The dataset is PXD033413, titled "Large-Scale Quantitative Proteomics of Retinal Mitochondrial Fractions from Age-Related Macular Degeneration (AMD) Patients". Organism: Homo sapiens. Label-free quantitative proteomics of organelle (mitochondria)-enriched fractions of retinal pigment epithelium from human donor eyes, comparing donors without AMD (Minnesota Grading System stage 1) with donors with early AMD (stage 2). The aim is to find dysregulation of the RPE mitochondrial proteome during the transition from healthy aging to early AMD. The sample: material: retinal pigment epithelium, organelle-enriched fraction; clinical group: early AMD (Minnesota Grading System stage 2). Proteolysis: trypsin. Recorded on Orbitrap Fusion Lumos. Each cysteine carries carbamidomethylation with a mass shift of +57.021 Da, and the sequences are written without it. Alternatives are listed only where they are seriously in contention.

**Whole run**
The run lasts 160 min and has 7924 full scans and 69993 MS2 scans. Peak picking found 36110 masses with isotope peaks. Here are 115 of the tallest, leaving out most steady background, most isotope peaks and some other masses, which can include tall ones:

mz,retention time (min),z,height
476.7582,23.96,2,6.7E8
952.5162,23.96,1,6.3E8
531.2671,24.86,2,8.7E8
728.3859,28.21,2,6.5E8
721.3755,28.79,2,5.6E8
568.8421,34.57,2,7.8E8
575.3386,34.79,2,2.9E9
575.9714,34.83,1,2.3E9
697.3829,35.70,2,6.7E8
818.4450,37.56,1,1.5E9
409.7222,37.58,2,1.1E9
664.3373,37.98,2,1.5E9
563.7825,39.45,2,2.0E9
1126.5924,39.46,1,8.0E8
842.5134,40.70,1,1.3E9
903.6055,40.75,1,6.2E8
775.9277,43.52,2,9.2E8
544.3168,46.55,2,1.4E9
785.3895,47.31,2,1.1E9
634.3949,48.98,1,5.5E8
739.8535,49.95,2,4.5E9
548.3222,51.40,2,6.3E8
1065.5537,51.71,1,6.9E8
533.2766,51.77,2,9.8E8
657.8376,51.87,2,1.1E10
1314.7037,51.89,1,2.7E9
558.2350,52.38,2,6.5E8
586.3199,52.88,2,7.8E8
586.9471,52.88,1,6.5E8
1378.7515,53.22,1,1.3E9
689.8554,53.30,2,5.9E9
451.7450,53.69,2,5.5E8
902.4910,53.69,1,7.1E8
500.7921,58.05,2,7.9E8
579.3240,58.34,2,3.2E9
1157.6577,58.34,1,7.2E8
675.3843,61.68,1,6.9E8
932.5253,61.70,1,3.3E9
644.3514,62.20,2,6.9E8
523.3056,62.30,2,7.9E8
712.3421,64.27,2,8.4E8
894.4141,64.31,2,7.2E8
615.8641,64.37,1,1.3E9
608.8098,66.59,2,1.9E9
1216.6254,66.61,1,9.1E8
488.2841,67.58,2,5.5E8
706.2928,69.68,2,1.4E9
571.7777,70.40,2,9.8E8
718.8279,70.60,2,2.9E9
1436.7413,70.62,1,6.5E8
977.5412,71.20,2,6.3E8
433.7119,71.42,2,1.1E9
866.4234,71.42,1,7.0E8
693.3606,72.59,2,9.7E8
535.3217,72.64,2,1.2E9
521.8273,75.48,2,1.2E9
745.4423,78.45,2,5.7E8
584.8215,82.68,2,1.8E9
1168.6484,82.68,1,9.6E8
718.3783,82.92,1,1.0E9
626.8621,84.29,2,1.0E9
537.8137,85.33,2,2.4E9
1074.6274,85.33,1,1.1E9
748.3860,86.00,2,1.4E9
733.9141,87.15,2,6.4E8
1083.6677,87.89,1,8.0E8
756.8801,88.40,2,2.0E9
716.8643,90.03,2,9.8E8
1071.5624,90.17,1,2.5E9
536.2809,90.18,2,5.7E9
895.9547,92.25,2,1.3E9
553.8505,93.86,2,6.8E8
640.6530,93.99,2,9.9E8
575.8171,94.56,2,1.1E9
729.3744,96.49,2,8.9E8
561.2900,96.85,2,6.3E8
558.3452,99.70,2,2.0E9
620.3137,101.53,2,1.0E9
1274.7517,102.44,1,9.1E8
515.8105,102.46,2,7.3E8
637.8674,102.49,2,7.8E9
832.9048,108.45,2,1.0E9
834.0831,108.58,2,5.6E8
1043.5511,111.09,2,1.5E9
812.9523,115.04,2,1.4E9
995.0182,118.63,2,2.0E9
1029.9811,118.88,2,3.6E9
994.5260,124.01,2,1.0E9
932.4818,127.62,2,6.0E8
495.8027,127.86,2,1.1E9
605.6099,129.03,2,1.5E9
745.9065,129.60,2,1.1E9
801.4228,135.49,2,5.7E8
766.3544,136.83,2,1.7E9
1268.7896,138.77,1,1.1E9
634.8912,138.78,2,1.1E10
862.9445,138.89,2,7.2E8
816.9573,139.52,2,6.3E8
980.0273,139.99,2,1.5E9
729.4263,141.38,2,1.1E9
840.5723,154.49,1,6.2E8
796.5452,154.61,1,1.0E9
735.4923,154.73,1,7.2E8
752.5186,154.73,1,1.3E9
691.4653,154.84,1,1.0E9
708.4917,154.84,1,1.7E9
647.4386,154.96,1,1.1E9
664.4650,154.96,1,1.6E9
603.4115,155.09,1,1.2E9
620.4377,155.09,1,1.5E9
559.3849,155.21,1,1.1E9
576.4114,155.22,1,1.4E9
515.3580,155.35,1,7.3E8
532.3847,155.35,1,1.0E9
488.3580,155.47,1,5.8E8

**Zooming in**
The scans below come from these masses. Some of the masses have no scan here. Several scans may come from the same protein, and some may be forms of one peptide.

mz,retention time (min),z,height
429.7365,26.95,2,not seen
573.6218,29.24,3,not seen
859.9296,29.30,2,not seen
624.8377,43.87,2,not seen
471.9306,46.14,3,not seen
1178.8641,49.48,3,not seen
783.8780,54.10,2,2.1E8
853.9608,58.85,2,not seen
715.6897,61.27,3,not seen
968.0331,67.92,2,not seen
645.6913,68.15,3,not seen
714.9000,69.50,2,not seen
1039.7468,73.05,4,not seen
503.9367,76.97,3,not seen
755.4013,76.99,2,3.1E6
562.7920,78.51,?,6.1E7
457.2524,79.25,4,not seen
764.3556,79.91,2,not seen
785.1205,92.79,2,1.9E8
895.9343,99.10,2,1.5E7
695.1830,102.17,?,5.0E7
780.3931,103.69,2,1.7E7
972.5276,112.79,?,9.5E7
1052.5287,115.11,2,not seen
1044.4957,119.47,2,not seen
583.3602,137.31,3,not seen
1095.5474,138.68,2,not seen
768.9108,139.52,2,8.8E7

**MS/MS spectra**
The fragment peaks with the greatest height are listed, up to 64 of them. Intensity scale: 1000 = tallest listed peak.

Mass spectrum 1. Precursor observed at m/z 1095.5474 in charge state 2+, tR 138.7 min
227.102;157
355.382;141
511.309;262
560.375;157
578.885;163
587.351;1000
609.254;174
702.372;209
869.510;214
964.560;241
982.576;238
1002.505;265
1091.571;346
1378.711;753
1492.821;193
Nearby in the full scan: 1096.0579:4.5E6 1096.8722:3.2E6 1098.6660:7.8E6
Peak labels:
y5 587.35
y6 +D 702.37
y9 +FEL 1091.57
y12 +SSI 1378.71
y18²⁺ 1002.51
int. PE 227.10
Interpretation: SVPEGNDISSIFELDPTTLR
ID confidence: 90%

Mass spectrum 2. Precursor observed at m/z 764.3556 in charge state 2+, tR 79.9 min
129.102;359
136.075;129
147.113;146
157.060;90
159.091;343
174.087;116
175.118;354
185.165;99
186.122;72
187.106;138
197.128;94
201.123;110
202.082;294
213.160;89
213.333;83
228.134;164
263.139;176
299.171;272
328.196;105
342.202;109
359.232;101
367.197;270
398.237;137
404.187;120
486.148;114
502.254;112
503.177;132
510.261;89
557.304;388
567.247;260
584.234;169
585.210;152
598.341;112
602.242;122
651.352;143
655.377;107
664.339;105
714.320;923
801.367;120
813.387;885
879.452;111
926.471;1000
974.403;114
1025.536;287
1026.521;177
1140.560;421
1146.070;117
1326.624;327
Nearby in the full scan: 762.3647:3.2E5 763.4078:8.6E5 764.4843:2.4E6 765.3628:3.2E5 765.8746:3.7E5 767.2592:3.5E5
Peak labels:
y1 +R 175.12
y3 +ND 404.19
y4 +Y 567.25
y5 +F 714.32
y6 +V 813.39
y7 +L 926.47
y8 +V 1025.54
y9 +D 1140.56
y11 +GE 1326.62
b2 +NS 202.08
b5 +GED 503.18
b6 +V 602.24
b5-NH3 486.15
b6-H2O 584.23
b6-NH3 585.21
a2 174.09
int. VL-CO 185.17
int. VL 213.16
imm. Y 136.08
Interpretation: NSGEDVLVFYNDR
ID confidence: 99%

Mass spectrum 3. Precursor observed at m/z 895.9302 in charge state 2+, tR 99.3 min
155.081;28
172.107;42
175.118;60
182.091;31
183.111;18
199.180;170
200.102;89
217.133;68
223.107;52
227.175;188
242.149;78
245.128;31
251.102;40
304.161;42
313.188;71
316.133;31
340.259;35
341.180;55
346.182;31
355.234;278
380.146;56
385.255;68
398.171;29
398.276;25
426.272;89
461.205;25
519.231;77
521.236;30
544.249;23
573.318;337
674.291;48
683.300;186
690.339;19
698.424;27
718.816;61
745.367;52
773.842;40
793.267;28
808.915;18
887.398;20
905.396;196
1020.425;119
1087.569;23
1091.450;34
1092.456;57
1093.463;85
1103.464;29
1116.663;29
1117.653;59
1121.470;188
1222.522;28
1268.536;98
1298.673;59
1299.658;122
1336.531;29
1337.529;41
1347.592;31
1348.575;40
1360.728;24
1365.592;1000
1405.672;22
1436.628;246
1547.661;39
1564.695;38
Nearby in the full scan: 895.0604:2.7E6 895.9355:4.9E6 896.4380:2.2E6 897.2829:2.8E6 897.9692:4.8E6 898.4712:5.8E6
Peak labels:
y1 +R 175.12
y5 573.32
y7 +GD 745.37
y8 +C 905.40
y9 +D 1020.43
y10 +T 1121.47
y11 +F 1268.54
y12 +P 1365.59
y12²⁺ 683.30
y13 +A 1436.63
y13²⁺ 718.82
y14 +Q 1564.70
b2 +LL 227.18
b3 +Q 355.23
b4 +A 426.27
y10-H2O 1103.46
y12-H2O 1347.59
y12-NH3 1348.58
y12-H2O²⁺ 674.29
y14-NH3 1547.66
y14-H2O²⁺ 773.84
a2 199.18
a4 398.28
int. GP 155.08
int. QA-CO 172.11
int. QA 200.10
int. PF-CO 217.13
int. LQ 242.15
int. PF 245.13
int. LQA 313.19
int. PFTD 461.21
Interpretation: LLQAPFTDCGDGPMLR
ID confidence: 98%

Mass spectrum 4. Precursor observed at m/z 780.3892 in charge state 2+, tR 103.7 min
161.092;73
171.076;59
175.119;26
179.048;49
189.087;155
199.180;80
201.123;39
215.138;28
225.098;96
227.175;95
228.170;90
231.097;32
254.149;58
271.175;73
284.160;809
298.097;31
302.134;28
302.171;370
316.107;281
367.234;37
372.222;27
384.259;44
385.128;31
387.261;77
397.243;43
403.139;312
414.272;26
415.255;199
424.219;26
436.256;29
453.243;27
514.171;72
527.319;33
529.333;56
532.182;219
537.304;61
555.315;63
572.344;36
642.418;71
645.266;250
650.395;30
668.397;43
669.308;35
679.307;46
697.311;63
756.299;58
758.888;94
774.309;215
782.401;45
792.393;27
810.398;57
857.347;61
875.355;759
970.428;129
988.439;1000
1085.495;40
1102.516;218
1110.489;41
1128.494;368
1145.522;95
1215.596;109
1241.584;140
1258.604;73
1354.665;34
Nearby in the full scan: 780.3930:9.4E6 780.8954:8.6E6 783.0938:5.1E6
Peak labels:
y1 +C 179.05
y2 +H 316.11
y3 +S 403.14
y4 +E 532.18
y5 +L 645.27
y6 +E 774.31
y7 +T 875.36
y8 +L 988.44
y9 +R[Deamidated] 1145.52
y10 +L 1258.60
b2 +TS 189.09
b3 +L 302.17
b4 +L 415.26
b5 +R[Deamidated] 572.34
y2-H2O 298.10
y3-H2O 385.13
y4-H2O 514.17
y6-H2O 756.30
y7-H2O 857.35
y8-H2O 970.43
y9-NH3 1128.49
y10-NH3 1241.58
y11-NH3 1354.67
b2-H2O 171.08
b3-H2O 284.16
b4-H2O 397.24
b5-NH3 555.32
b6-NH3 668.40
a2 161.09
a4 387.26
int. LL-CO 199.18
int. SL 201.12
int. LT 215.14
int. SH 225.10
int. LL 227.18
int. TE 231.10
int. LR[Deamidated] 271.18
int. R[Deamidated]LT 372.22
int. LLR[Deamidated] 384.26
Interpretation: TSLLR[Deamidated]LTELESHC
ID confidence: 90%

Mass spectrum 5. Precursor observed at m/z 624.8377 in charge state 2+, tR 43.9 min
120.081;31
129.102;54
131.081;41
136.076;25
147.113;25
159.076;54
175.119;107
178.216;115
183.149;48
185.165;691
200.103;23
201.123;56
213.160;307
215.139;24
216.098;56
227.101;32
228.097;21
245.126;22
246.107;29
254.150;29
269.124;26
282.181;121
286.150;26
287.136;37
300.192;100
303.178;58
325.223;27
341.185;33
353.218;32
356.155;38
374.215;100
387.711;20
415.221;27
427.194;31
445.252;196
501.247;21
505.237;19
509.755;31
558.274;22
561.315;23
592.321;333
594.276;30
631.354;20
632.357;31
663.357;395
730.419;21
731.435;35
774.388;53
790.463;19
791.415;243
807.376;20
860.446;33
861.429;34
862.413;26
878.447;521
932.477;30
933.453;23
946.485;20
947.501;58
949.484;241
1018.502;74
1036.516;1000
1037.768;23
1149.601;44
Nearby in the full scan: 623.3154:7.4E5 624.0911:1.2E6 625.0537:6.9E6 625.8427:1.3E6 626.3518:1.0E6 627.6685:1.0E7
Peak labels:
y1 +R 175.12
y2 +Q 303.18
y3 +A 374.22
y4 +A 445.25
y5 +F 592.32
y6 +A 663.36
y7 +Q 791.42
y8 +S 878.45
y9 +A 949.48
y10 +S 1036.52
y11 +L 1149.60
b2 +VL 213.16
b3 +S 300.19
y2-NH3 286.15
y7-NH3 774.39
y8-NH3 861.43
y10-H2O 1018.50
y10-H2O²⁺ 509.76
b3-H2O 282.18
b4-H2O 353.22
a2 185.17
int. SA-CO 131.08
int. SA 159.08
int. QA 200.10
int. LS 201.12
int. SQ 216.10
int. SAS-H2O 228.10
int. SAS 246.11
int. ASQ-H2O 269.12
int. ASQ 287.14
imm. F 120.08
Interpretation: VLSASQAFAAQR
ID confidence: 99%

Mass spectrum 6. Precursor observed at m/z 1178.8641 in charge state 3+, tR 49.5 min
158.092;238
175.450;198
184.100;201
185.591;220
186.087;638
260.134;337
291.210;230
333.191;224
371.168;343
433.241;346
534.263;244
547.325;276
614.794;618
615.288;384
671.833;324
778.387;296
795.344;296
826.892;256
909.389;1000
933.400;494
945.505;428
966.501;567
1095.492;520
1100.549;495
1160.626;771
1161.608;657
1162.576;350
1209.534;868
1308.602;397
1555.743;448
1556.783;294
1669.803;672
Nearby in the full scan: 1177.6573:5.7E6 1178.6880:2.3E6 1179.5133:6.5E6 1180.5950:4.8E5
Peak labels:
y2 +WK 333.19
y6 795.34
y7 +N 909.39
y9 +SV 1095.49
y10 +N 1209.53
y11 +V 1308.60
y16²⁺ 933.40
b2 +NA 186.09
b4 +GQ 371.17
b12²⁺ 614.79
b15 +LVD 1555.74
b15²⁺ 778.39
b16 +N 1669.80
b16-NH3²⁺ 826.89
a2 158.09
Interpretation: NAGQPLHASSHQLVDNPGCNEVNSVNCNTSWK
ID confidence: 90%

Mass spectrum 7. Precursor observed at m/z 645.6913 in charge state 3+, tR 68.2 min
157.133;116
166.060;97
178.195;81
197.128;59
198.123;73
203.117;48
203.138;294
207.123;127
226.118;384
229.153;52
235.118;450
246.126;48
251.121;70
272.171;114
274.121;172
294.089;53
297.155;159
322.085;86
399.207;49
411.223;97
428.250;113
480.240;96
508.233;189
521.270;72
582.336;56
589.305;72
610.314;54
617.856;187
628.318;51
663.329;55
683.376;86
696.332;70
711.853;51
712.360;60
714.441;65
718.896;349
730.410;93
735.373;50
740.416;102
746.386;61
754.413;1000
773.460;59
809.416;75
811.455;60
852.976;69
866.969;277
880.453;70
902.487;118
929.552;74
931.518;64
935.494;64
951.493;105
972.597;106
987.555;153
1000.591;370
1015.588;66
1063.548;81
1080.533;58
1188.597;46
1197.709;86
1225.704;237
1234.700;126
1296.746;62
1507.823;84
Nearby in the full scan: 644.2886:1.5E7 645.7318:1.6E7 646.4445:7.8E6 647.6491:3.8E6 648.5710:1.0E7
Peak labels:
y2 +AI 203.14
y4 +PQ 428.25
y8 754.41
b2 +LC 274.12
b4 +PH 508.23
b8 987.56
b12²⁺ 683.38
b13²⁺ +A 718.90
b14 +A 1507.82
b16²⁺ +PQ 866.97
b17²⁺ +A 902.49
y4-NH3 411.22
a2 246.13
a4 480.24
int. APQ 297.16
int. PPPSAA 521.27
int. PHPLLR 714.44
Interpretation: LCPHPLLRPPPSAAPQAI
ID confidence: 99%

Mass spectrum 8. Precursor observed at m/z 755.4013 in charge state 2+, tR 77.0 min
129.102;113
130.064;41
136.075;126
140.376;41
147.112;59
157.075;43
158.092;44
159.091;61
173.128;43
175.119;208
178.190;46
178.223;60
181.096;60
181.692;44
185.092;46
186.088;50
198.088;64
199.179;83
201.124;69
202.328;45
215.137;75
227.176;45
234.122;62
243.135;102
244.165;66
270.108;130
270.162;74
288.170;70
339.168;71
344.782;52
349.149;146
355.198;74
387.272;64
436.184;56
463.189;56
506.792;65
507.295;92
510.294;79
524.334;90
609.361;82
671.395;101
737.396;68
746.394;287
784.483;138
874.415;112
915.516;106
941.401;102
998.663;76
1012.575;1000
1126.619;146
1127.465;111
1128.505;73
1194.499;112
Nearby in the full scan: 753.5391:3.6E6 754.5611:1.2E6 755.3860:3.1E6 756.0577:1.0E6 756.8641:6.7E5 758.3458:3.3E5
Peak labels:
y1 +R 175.12
y3 +LV 387.27
y4 +H 524.33
y5 +F 671.40
y6 +L 784.48
y7 +M 915.52
y8 +P 1012.58
y8²⁺ 506.79
y9 +N 1126.62
b2 +QG 186.09
a2 158.09
parent-H2O²⁺ 746.39
Interpretation: QGPTNPMLFHLVR
ID confidence: 99%

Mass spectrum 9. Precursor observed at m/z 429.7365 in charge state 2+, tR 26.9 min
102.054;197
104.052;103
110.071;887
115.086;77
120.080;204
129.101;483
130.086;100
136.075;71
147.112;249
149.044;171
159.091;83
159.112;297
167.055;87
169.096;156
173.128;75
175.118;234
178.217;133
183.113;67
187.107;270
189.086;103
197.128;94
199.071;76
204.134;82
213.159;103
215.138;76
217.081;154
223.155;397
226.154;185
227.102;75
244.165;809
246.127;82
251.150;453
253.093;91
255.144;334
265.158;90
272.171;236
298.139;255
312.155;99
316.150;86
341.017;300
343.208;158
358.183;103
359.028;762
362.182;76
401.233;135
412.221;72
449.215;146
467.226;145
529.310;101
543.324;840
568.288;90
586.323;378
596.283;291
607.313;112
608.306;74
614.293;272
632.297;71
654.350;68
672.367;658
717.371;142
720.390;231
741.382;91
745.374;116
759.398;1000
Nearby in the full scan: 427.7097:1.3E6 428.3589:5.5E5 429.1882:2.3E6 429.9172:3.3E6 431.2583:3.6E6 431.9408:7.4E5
Peak labels:
y1 +R 175.12
y2 +P 272.17
y3 +A 343.21
y5 +LS 543.32
y6 +E 672.37
y7 +S 759.40
b2 +VS 187.11
b3 +E 316.15
y2-NH3 255.14
y6-H2O 654.35
y7-H2O 741.38
b2-H2O 169.10
b3-H2O 298.14
a2 159.11
imm. E 102.05
Interpretation: VSELSAPR
ID confidence: 99%

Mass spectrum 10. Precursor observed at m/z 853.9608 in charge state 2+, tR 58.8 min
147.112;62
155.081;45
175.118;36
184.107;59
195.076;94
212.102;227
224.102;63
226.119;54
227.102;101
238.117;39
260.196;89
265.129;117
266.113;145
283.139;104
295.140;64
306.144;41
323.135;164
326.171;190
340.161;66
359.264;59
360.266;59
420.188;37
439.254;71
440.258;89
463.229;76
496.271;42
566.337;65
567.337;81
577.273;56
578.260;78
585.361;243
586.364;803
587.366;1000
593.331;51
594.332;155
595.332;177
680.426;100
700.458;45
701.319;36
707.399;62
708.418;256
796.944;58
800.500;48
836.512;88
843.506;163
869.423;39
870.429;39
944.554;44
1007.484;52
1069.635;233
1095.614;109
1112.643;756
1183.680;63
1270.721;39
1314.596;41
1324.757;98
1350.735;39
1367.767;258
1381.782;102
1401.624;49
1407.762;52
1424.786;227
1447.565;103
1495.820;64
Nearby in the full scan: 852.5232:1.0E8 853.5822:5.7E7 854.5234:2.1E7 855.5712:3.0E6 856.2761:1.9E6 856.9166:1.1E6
Peak labels:
y1 +R 175.12
y7 843.51
y8 +T 944.55
y10 +PA 1112.64
y11 +A 1183.68
y12 +S 1270.72
y13 +P 1367.77
y14 +G 1424.79
y15 +A 1495.82
y16²⁺ +P 796.94
b2 +NP 212.10
b3 +A 283.14
b4 +G 340.16
y10-NH3 1095.61
y13-NH3 1350.74
y14-NH3 1407.76
b2-NH3 195.08
b3-H2O 265.13
b3-NH3 266.11
b4-NH3 323.14
b5-NH3 420.19
b7-H2O 577.27
b7-NH3 578.26
a2 184.11
int. PAG 226.12
Interpretation: NPAGPSAPATPR[Deamidated]TSLLR
ID confidence: 90%

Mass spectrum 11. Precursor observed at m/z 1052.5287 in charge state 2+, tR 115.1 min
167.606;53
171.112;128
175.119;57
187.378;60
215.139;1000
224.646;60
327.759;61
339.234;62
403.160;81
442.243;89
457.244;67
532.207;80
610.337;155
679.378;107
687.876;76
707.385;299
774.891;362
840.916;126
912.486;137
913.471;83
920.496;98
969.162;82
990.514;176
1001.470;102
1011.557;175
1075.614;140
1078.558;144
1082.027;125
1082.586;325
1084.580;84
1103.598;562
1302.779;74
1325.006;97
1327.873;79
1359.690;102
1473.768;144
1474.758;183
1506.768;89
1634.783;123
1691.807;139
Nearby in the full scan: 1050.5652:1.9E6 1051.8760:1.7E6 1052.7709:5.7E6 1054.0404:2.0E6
Peak labels:
y2 +PV 215.14
y10 1001.47
b5 457.24
b7 +LH 707.39
b9 +PW 990.51
b10 +L 1103.60
b15 1634.78
b16 +G 1691.81
int. PSAM[Oxidation] 403.16
int. PSAM[Oxidation]E 532.21
Interpretation: SAQLGLHPWLPSAM[Oxidation]EGPTPV
ID confidence: 85%
Alternatives: something else (prob. 15%)

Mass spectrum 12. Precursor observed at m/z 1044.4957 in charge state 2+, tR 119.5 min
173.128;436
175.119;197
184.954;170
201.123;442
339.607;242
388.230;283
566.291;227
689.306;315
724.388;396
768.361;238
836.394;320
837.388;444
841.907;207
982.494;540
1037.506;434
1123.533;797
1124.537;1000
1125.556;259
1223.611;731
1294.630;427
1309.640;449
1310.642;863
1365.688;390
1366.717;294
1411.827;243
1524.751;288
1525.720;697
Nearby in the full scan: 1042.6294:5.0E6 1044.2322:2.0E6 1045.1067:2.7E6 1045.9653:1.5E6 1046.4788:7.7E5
Peak labels:
y1 +R 175.12
y7 837.39
y9 +SL 1037.51
y10 +S 1124.54
y11 +V 1223.61
y12 +S 1310.64
y14 +SQ 1525.72
b2 +TV 201.12
a2 173.13
Interpretation: TVNTFSQSVSSLFGEDN[Deamidated]VR
ID confidence: 35%
Alternatives: something else (prob. 65%)

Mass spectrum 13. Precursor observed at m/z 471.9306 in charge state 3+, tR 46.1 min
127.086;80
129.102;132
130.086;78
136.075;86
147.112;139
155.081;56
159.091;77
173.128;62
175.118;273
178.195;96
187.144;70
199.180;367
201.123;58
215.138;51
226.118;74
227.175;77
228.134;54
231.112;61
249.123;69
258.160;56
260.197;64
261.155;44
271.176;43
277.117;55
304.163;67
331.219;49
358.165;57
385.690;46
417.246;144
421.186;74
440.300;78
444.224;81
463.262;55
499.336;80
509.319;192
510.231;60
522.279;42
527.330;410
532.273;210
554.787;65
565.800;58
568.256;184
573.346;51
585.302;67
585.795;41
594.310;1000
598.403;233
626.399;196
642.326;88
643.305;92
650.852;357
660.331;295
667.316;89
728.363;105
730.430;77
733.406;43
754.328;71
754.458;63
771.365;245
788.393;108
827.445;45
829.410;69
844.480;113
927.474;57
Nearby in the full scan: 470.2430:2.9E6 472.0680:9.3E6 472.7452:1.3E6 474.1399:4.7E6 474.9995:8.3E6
Peak labels:
y1 +R 175.12
y2 +E 304.16
y3 +L 417.25
y4 +D 532.27
y5 +Q 660.33
y6 +Q 788.39
b4 440.30
b5 +S 527.33
b6 +V 626.40
b7 +Q 754.46
y5-H2O 642.33
y5-NH3 643.31
y6-NH3 771.37
y6-H2O²⁺ 385.69
b2-NH3²⁺ 127.09
b5-H2O 509.32
a5 499.34
a6 598.40
Interpretation: RLLGSVQQDLER
ID confidence: 99%

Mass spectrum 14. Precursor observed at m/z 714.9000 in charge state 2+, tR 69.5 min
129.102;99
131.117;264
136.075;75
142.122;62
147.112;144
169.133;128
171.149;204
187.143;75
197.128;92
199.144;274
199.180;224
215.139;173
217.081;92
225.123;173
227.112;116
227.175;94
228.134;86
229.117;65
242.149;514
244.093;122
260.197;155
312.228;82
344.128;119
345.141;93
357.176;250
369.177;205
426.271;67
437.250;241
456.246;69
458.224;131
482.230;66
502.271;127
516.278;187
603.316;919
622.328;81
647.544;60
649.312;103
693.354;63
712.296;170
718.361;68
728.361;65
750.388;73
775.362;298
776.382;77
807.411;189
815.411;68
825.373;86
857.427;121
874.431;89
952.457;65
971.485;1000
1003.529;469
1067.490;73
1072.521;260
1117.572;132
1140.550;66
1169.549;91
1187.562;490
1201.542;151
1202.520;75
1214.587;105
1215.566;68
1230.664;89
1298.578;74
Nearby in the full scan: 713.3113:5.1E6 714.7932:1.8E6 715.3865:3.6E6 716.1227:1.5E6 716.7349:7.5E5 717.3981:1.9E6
Peak labels:
y2 +HA 227.11
y4 +PL 437.25
y6 +GQ 622.33
y8 +NA 807.41
y10 +PV 1003.53
y10²⁺ 502.27
y11 +N 1117.57
y12 +L 1230.66
b2 +VV 199.14
b3 +L 312.23
b4 +N 426.27
a2 171.15
Interpretation: VVLNPVNAGQPLHA
ID confidence: 99%

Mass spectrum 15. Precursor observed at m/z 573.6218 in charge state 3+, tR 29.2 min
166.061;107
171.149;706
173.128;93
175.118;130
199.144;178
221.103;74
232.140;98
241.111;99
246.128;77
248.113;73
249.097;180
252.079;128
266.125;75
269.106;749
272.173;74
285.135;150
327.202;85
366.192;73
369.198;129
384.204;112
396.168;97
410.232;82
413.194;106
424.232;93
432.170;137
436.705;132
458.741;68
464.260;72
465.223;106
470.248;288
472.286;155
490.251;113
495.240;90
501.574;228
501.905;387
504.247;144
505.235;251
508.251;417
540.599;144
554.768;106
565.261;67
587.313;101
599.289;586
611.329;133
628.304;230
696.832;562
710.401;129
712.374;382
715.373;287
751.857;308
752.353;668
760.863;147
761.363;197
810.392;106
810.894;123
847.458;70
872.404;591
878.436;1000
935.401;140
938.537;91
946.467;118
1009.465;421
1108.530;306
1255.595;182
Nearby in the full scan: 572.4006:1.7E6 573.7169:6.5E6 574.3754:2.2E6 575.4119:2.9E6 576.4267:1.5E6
Peak labels:
y1 +R 175.12
y2 +G 232.14
y3 +H 369.20
y4 +T 470.25
y5 +E 599.29
y6 +I 712.37
y7 +C 872.40
y7²⁺ 436.71
y8 +H 1009.47
y8²⁺ 505.24
y9 +V 1108.53
y9²⁺ 554.77
y10 +F 1255.60
y10²⁺ 628.30
y11²⁺ +H 696.83
y12²⁺ +Q 760.86
y13²⁺ +V 810.39
y13³⁺ 540.60
b2 +VV 199.14
b3 +Q 327.20
b4 +H 464.26
b5 +F 611.33
b6 +V 710.40
b7 +H 847.46
b7²⁺ 424.23
b8²⁺ +C 504.25
y12-H2O²⁺ 751.86
y12-NH3²⁺ 752.35
b8-H2O²⁺ 495.24
a2 171.15
int. QH 266.13
int. HF 285.14
int. HFV 384.20
int. QHF 413.19
y12²⁺+i 761.36
y13²⁺+i 810.89
Interpretation: VVQHFVHCIETHGR
ID confidence: 99%

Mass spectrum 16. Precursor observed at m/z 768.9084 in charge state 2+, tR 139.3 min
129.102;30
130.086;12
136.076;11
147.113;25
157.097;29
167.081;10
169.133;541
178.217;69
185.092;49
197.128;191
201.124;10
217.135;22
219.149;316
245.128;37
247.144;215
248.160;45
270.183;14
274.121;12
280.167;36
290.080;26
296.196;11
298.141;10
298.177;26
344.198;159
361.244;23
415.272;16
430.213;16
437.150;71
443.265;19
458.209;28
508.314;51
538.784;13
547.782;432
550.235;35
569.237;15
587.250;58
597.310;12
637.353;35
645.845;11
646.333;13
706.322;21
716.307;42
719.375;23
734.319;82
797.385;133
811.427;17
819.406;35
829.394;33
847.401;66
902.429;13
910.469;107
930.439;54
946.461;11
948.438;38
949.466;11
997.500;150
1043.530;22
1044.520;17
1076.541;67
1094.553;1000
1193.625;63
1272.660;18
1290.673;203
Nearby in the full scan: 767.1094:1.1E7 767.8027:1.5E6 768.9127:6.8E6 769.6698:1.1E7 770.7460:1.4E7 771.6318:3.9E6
Peak labels:
y1 +K 147.11
y2 +T 248.16
y3 +L 361.24
y4 +F 508.31
y5 +E 637.35
y6 +C 797.39
y7 +I 910.47
y8 +S 997.50
y9 +P 1094.55
y9²⁺ 547.78
y10 +V 1193.63
y10²⁺ 597.31
y11 +P 1290.67
y11²⁺ 645.85
y12²⁺ +F 719.38
b2 +VF 247.14
b3 +P 344.20
b4 +V 443.27
y1-H2O 129.10
y1-NH3 130.09
y9-H2O 1076.54
y11-H2O 1272.66
a2 219.15
a4 415.27
int. PS-CO 157.10
int. PS-H2O 167.08
int. PV-CO 169.13
int. PS 185.09
int. PV 197.13
int. SI 201.12
int. FP-CO 217.14
int. FP 245.13
int. IC 274.12
int. PSI-H2O 280.17
int. CE 290.08
int. PSI 298.18
int. CEF 437.15
int. PSIC 458.21
int. ICEF 550.24
int. PSICE 587.25
int. PSICEF 734.32
Interpretation: VFPVPSICEFLTK
ID confidence: 99%

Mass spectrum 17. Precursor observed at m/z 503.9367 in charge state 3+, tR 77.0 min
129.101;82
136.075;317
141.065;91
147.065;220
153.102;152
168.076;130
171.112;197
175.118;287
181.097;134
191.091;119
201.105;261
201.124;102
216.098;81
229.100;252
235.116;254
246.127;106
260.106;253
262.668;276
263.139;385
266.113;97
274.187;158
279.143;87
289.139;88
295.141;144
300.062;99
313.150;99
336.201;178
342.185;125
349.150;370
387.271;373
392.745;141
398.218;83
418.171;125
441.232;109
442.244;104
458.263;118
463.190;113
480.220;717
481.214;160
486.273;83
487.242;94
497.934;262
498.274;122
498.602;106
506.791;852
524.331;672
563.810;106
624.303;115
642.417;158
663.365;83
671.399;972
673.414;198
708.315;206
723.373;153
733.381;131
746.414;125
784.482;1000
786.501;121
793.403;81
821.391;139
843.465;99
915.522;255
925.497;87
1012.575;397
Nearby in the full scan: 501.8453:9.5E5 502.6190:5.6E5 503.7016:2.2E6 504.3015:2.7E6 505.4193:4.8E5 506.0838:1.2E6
The same neutral mass as scan 8, at another charge and at about the same time. Recurring here: scan 8's y1, y3, y4, y5, y6, y7, y8 and y8²⁺.
Peak labels:
y1 +R 175.12
y2 +V 274.19
y3 +L 387.27
y4 +H 524.33
y4²⁺ 262.67
y5 +F 671.40
y5²⁺ 336.20
y6 +L 784.48
y6²⁺ 392.75
y7 +M 915.52
y7²⁺ 458.26
y8 +P 1012.58
y8²⁺ 506.79
y9²⁺ +N 563.81
y11³⁺ +PT 442.24
y8-NH3²⁺ 498.27
b2-H2O 168.08
b3-NH3 266.11
b5-H2O 480.22
b7-H2O 708.32
b8-H2O 821.39
parent-H2O³⁺ 497.93
int. PM-CO 201.11
int. TN 216.10
int. PM 229.10
int. PTN-H2O 295.14
int. PTN 313.15
int. PML 342.19
int. LFH 398.22
Interpretation: QGPTNPMLFHLVR
ID confidence: 99%

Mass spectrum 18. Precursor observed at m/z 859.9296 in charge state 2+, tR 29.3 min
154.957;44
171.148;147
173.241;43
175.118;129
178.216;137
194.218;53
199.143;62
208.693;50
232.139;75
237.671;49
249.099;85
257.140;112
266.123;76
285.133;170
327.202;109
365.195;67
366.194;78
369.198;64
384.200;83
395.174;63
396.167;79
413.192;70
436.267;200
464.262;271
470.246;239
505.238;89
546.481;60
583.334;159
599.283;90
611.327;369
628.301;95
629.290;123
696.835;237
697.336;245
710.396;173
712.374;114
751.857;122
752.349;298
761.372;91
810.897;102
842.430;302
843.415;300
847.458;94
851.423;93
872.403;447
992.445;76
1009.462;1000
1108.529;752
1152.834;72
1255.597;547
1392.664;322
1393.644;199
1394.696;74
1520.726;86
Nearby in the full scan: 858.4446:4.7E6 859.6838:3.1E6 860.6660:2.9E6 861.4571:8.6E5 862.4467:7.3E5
The same neutral mass as scan 15, in a different charge state and at about the same time. The peaks in common include scan 15's y6, y7, y8, y8²⁺, y9, y10, y10²⁺ and y11²⁺.
Peak labels:
y1 +R 175.12
y2 +G 232.14
y3 +H 369.20
y4 +T 470.25
y5 +E 599.28
y6 +I 712.37
y7 +C 872.40
y8 +H 1009.46
y8²⁺ 505.24
y9 +V 1108.53
y10 +F 1255.60
y10²⁺ 628.30
y11 +H 1392.66
y11²⁺ 696.84
y12 +Q 1520.73
b2 +VV 199.14
b3 +Q 327.20
b4 +H 464.26
b5 +F 611.33
b6 +V 710.40
b7 +H 847.46
y8-NH3 992.45
y12-H2O²⁺ 751.86
y12-NH3²⁺ 752.35
a2 171.15
a4 436.27
a5 583.33
parent-NH3²⁺ 851.42
int. HF-CO 257.14
int. QH 266.12
int. HF 285.13
int. VQH 365.20
int. HFV 384.20
int. QHF 413.19
y11²⁺+i 697.34
Interpretation: VVQHFVHCIETHGR
ID confidence: 99%

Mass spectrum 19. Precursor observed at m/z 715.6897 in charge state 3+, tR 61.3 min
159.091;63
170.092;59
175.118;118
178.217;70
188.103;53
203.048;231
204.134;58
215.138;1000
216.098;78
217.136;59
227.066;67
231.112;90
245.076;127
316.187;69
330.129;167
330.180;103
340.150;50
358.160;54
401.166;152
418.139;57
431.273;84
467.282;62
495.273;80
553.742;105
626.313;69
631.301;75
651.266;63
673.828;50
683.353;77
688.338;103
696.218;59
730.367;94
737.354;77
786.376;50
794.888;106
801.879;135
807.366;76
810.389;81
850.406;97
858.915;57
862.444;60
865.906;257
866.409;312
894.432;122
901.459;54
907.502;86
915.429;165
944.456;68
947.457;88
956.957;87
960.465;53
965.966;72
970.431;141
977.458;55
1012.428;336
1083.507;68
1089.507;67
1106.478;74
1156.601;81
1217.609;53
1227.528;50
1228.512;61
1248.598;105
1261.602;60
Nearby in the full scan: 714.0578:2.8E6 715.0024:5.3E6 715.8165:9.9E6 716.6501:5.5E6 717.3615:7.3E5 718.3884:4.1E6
Peak labels:
y2 +PV 215.14
y3 +T 316.19
y15²⁺ 894.43
b4 495.27
b5 +M 626.31
b7 +HV 862.44
b8 +D 977.46
b10 +RD 1248.60
b12²⁺ +PQ 737.35
b13²⁺ +E 801.88
b14²⁺ +Q 865.91
b15²⁺ +V 915.43
b16²⁺ +T 965.97
b16-H2O²⁺ 956.96
a2 217.14
a4 467.28
b14²⁺+i 866.41
Interpretation: LMLHMHVDRDPQEQVTPV
ID confidence: 99%

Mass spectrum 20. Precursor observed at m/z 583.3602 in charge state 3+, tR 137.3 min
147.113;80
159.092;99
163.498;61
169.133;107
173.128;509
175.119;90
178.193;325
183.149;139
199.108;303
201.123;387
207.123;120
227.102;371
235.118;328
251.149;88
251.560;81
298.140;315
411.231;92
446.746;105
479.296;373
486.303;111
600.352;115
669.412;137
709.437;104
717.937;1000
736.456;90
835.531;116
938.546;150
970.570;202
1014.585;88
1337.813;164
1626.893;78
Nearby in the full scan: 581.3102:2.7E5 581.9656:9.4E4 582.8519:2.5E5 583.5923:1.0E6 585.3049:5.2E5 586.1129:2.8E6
Peak labels:
y1 +K 147.11
y4 +PNK 486.30
y5 +N 600.35
y9 1014.59
y12 +PIL 1337.81
y12²⁺ 669.41
y13²⁺ +P 717.94
b2 +SL 201.12
b8 835.53
a2 173.13
Interpretation: SLIPPILTTLVNPNKK
ID confidence: 99%

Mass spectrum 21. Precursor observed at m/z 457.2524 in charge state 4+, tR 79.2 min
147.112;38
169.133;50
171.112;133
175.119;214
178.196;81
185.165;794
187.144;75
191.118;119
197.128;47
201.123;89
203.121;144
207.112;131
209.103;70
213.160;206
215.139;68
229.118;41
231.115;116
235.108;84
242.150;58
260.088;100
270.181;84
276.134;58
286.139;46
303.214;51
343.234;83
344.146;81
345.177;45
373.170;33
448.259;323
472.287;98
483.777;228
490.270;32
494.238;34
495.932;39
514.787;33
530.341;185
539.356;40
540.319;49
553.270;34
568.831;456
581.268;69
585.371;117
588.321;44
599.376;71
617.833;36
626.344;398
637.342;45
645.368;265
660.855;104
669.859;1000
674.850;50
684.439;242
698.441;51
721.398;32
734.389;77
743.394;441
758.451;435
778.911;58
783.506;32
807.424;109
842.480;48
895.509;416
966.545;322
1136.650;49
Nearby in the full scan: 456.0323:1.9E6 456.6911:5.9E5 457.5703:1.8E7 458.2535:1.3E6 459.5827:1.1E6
Peak labels: none made
Interpretation: no confident match

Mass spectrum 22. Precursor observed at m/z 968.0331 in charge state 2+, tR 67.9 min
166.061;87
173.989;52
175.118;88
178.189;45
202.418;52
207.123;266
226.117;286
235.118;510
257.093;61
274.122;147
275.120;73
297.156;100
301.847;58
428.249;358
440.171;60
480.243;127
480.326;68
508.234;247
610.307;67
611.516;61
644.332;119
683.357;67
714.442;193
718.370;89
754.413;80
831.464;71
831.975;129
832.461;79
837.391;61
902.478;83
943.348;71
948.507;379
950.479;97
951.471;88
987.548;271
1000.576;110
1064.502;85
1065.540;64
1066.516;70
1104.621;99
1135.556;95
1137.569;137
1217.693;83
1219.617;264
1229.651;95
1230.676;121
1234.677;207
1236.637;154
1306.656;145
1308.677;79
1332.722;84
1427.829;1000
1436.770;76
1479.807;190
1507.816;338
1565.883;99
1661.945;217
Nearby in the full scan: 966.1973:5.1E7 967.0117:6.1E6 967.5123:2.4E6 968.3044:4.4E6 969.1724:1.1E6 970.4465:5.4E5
The same neutral mass as scan 7, at another charge and at about the same time. Shared peaks include scan 7's b2, b4, b8, b14, b17²⁺, y4 and y8.
Peak labels:
y4 428.25
y8 754.41
y10 +PP 948.51
y11 +R 1104.62
y12 +L 1217.69
y14 +PL 1427.83
y16 +PH 1661.95
b2 +LC 274.12
b4 +PH 508.23
b6 +PL 718.37
b7 +L 831.46
b8 +R 987.55
b13 1436.77
b14 +A 1507.82
b17²⁺ +PQA 902.48
int. PH-CO 207.12
int. PQ 226.12
int. PH 235.12
int. APQ 297.16
int. PLLR 480.33
int. PHPLLR 714.44
Interpretation: LCPHPLLRPPPSAAPQAI
ID confidence: 99%

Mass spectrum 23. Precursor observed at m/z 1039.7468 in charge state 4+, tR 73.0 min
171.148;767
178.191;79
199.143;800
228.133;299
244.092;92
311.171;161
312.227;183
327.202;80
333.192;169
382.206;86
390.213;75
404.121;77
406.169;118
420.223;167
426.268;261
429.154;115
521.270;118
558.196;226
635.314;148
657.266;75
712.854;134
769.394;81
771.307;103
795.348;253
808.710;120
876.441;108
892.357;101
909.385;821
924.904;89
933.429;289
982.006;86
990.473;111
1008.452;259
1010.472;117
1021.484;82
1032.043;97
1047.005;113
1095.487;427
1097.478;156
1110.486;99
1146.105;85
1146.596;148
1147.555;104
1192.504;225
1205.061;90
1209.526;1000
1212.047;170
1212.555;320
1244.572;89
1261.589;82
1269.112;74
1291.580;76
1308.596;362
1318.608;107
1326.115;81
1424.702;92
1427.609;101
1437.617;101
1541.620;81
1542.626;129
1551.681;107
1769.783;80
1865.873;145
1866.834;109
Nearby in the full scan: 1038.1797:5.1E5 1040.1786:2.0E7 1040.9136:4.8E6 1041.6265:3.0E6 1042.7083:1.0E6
Compared with scan 6, the neutral mass is about 621.39 Da heavier. Shared peaks include that scan's y2, y6, y7, y9, y10 and y11.
Peak labels:
y2 +WK 333.19
y3 +S 420.22
y4 +T 521.27
y5 +N 635.31
y6 +C 795.35
y7 +N 909.39
y8 +V 1008.45
y9 +S 1095.49
y10 +N 1209.53
y11 +V 1308.60
y13 +NE 1551.68
y19²⁺ 1097.48
y34²⁺ 1865.87
b2 +VV 199.14
b3 +L 312.23
b4 +N 426.27
b22²⁺ 1146.11
b27²⁺ 1424.70
b34³⁺ 1212.56
y7-NH3 892.36
y10-NH3 1192.50
y11-NH3 1291.58
a2 171.15
int. LN 228.13
int. NE 244.09
int. NPV 311.17
int. VLN 327.20
int. PVNA 382.21
int. CNE 404.12
int. NPGC 429.15
int. PGCNE 558.20
int. PGCNEV 657.27
b22²⁺+i 1146.60
Interpretation: VVLNPVNAGQPLHASSHQLVDNPGCNEVNSVNCNTSWK
ID confidence: 90%

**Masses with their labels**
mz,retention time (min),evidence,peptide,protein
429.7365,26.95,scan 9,VSELSAPR,SLC25A20
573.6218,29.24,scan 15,VVQHFVHCIETHGR,ITPR1 (or a close relative)
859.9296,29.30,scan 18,VVQHFVHCIETHGR,ITPR1 (or a close relative)
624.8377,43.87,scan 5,VLSASQAFAAQR,AGPAT5
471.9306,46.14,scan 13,RLLGSVQQDLER,PBXIP1
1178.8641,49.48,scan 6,NAGQPLHASSHQLVDNPGCNEVNSVNCNTSWK,ITPR1
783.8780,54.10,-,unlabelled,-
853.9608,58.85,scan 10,NPAGPSAPATPR[Deamidated]TSLLR,SLC6A13
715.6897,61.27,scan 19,LMLHMHVDRDPQEQVTPV,ITPR1
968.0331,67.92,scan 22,LCPHPLLRPPPSAAPQAI,OS9
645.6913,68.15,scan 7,LCPHPLLRPPPSAAPQAI,OS9
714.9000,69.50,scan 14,VVLNPVNAGQPLHA,ITPR1
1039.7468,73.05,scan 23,VVLNPVNAGQPLHASSHQLVDNPGCNEVNSVNCNTSWK,ITPR1
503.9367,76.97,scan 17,QGPTNPMLFHLVR,TRPM7
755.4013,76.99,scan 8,QGPTNPMLFHLVR,TRPM7
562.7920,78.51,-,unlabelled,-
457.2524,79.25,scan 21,unlabelled,-
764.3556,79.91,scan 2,NSGEDVLVFYNDR,ITPR1
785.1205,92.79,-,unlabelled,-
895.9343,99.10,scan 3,LLQAPFTDCGDGPMLR,ITPR1
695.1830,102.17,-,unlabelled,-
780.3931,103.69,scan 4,TSLLR[Deamidated]LTELESHC,SLC6A13
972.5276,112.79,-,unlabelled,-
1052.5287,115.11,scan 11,SAQLGLHPWLPSAM[Oxidation]EGPTPV,MT-ND5
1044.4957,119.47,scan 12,TVNTFSQSVSSLFGEDN[Deamidated]VR (only a guess),"BRI3BP, if the peptide is right"
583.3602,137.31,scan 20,SLIPPILTTLVNPNKK,MT-ND5
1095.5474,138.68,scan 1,SVPEGNDISSIFELDPTTLR,ITPR1
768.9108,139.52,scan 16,VFPVPSICEFLTK,ITPR1

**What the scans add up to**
- Scans 1, 2, 3, 6, 14, 15, 16, 18, 19 and 23: 9 peptides of Inositol 1,4,5-trisphosphate-gated calcium channel ITPR1 (ITPR1, Q14643). These scans cover residues 182-219, 357-376, 522-537, 785-802, 1301-1314, 1346-1358 and 2217-2229 of its 2758 residues. 1 of the peptides could also come from a close relative.
- Scans 4 and 10: 2 peptides of Sodium- and chloride-dependent GABA transporter 2 (SLC6A13, Q9NSD5). These scans cover residues 578-602 of its 602 residues.
- Scans 11 and 20: 2 peptides of NADH-ubiquinone oxidoreductase chain 5 (MT-ND5, P03915). These scans cover residues 14-29 and 224-243 of its 603 residues.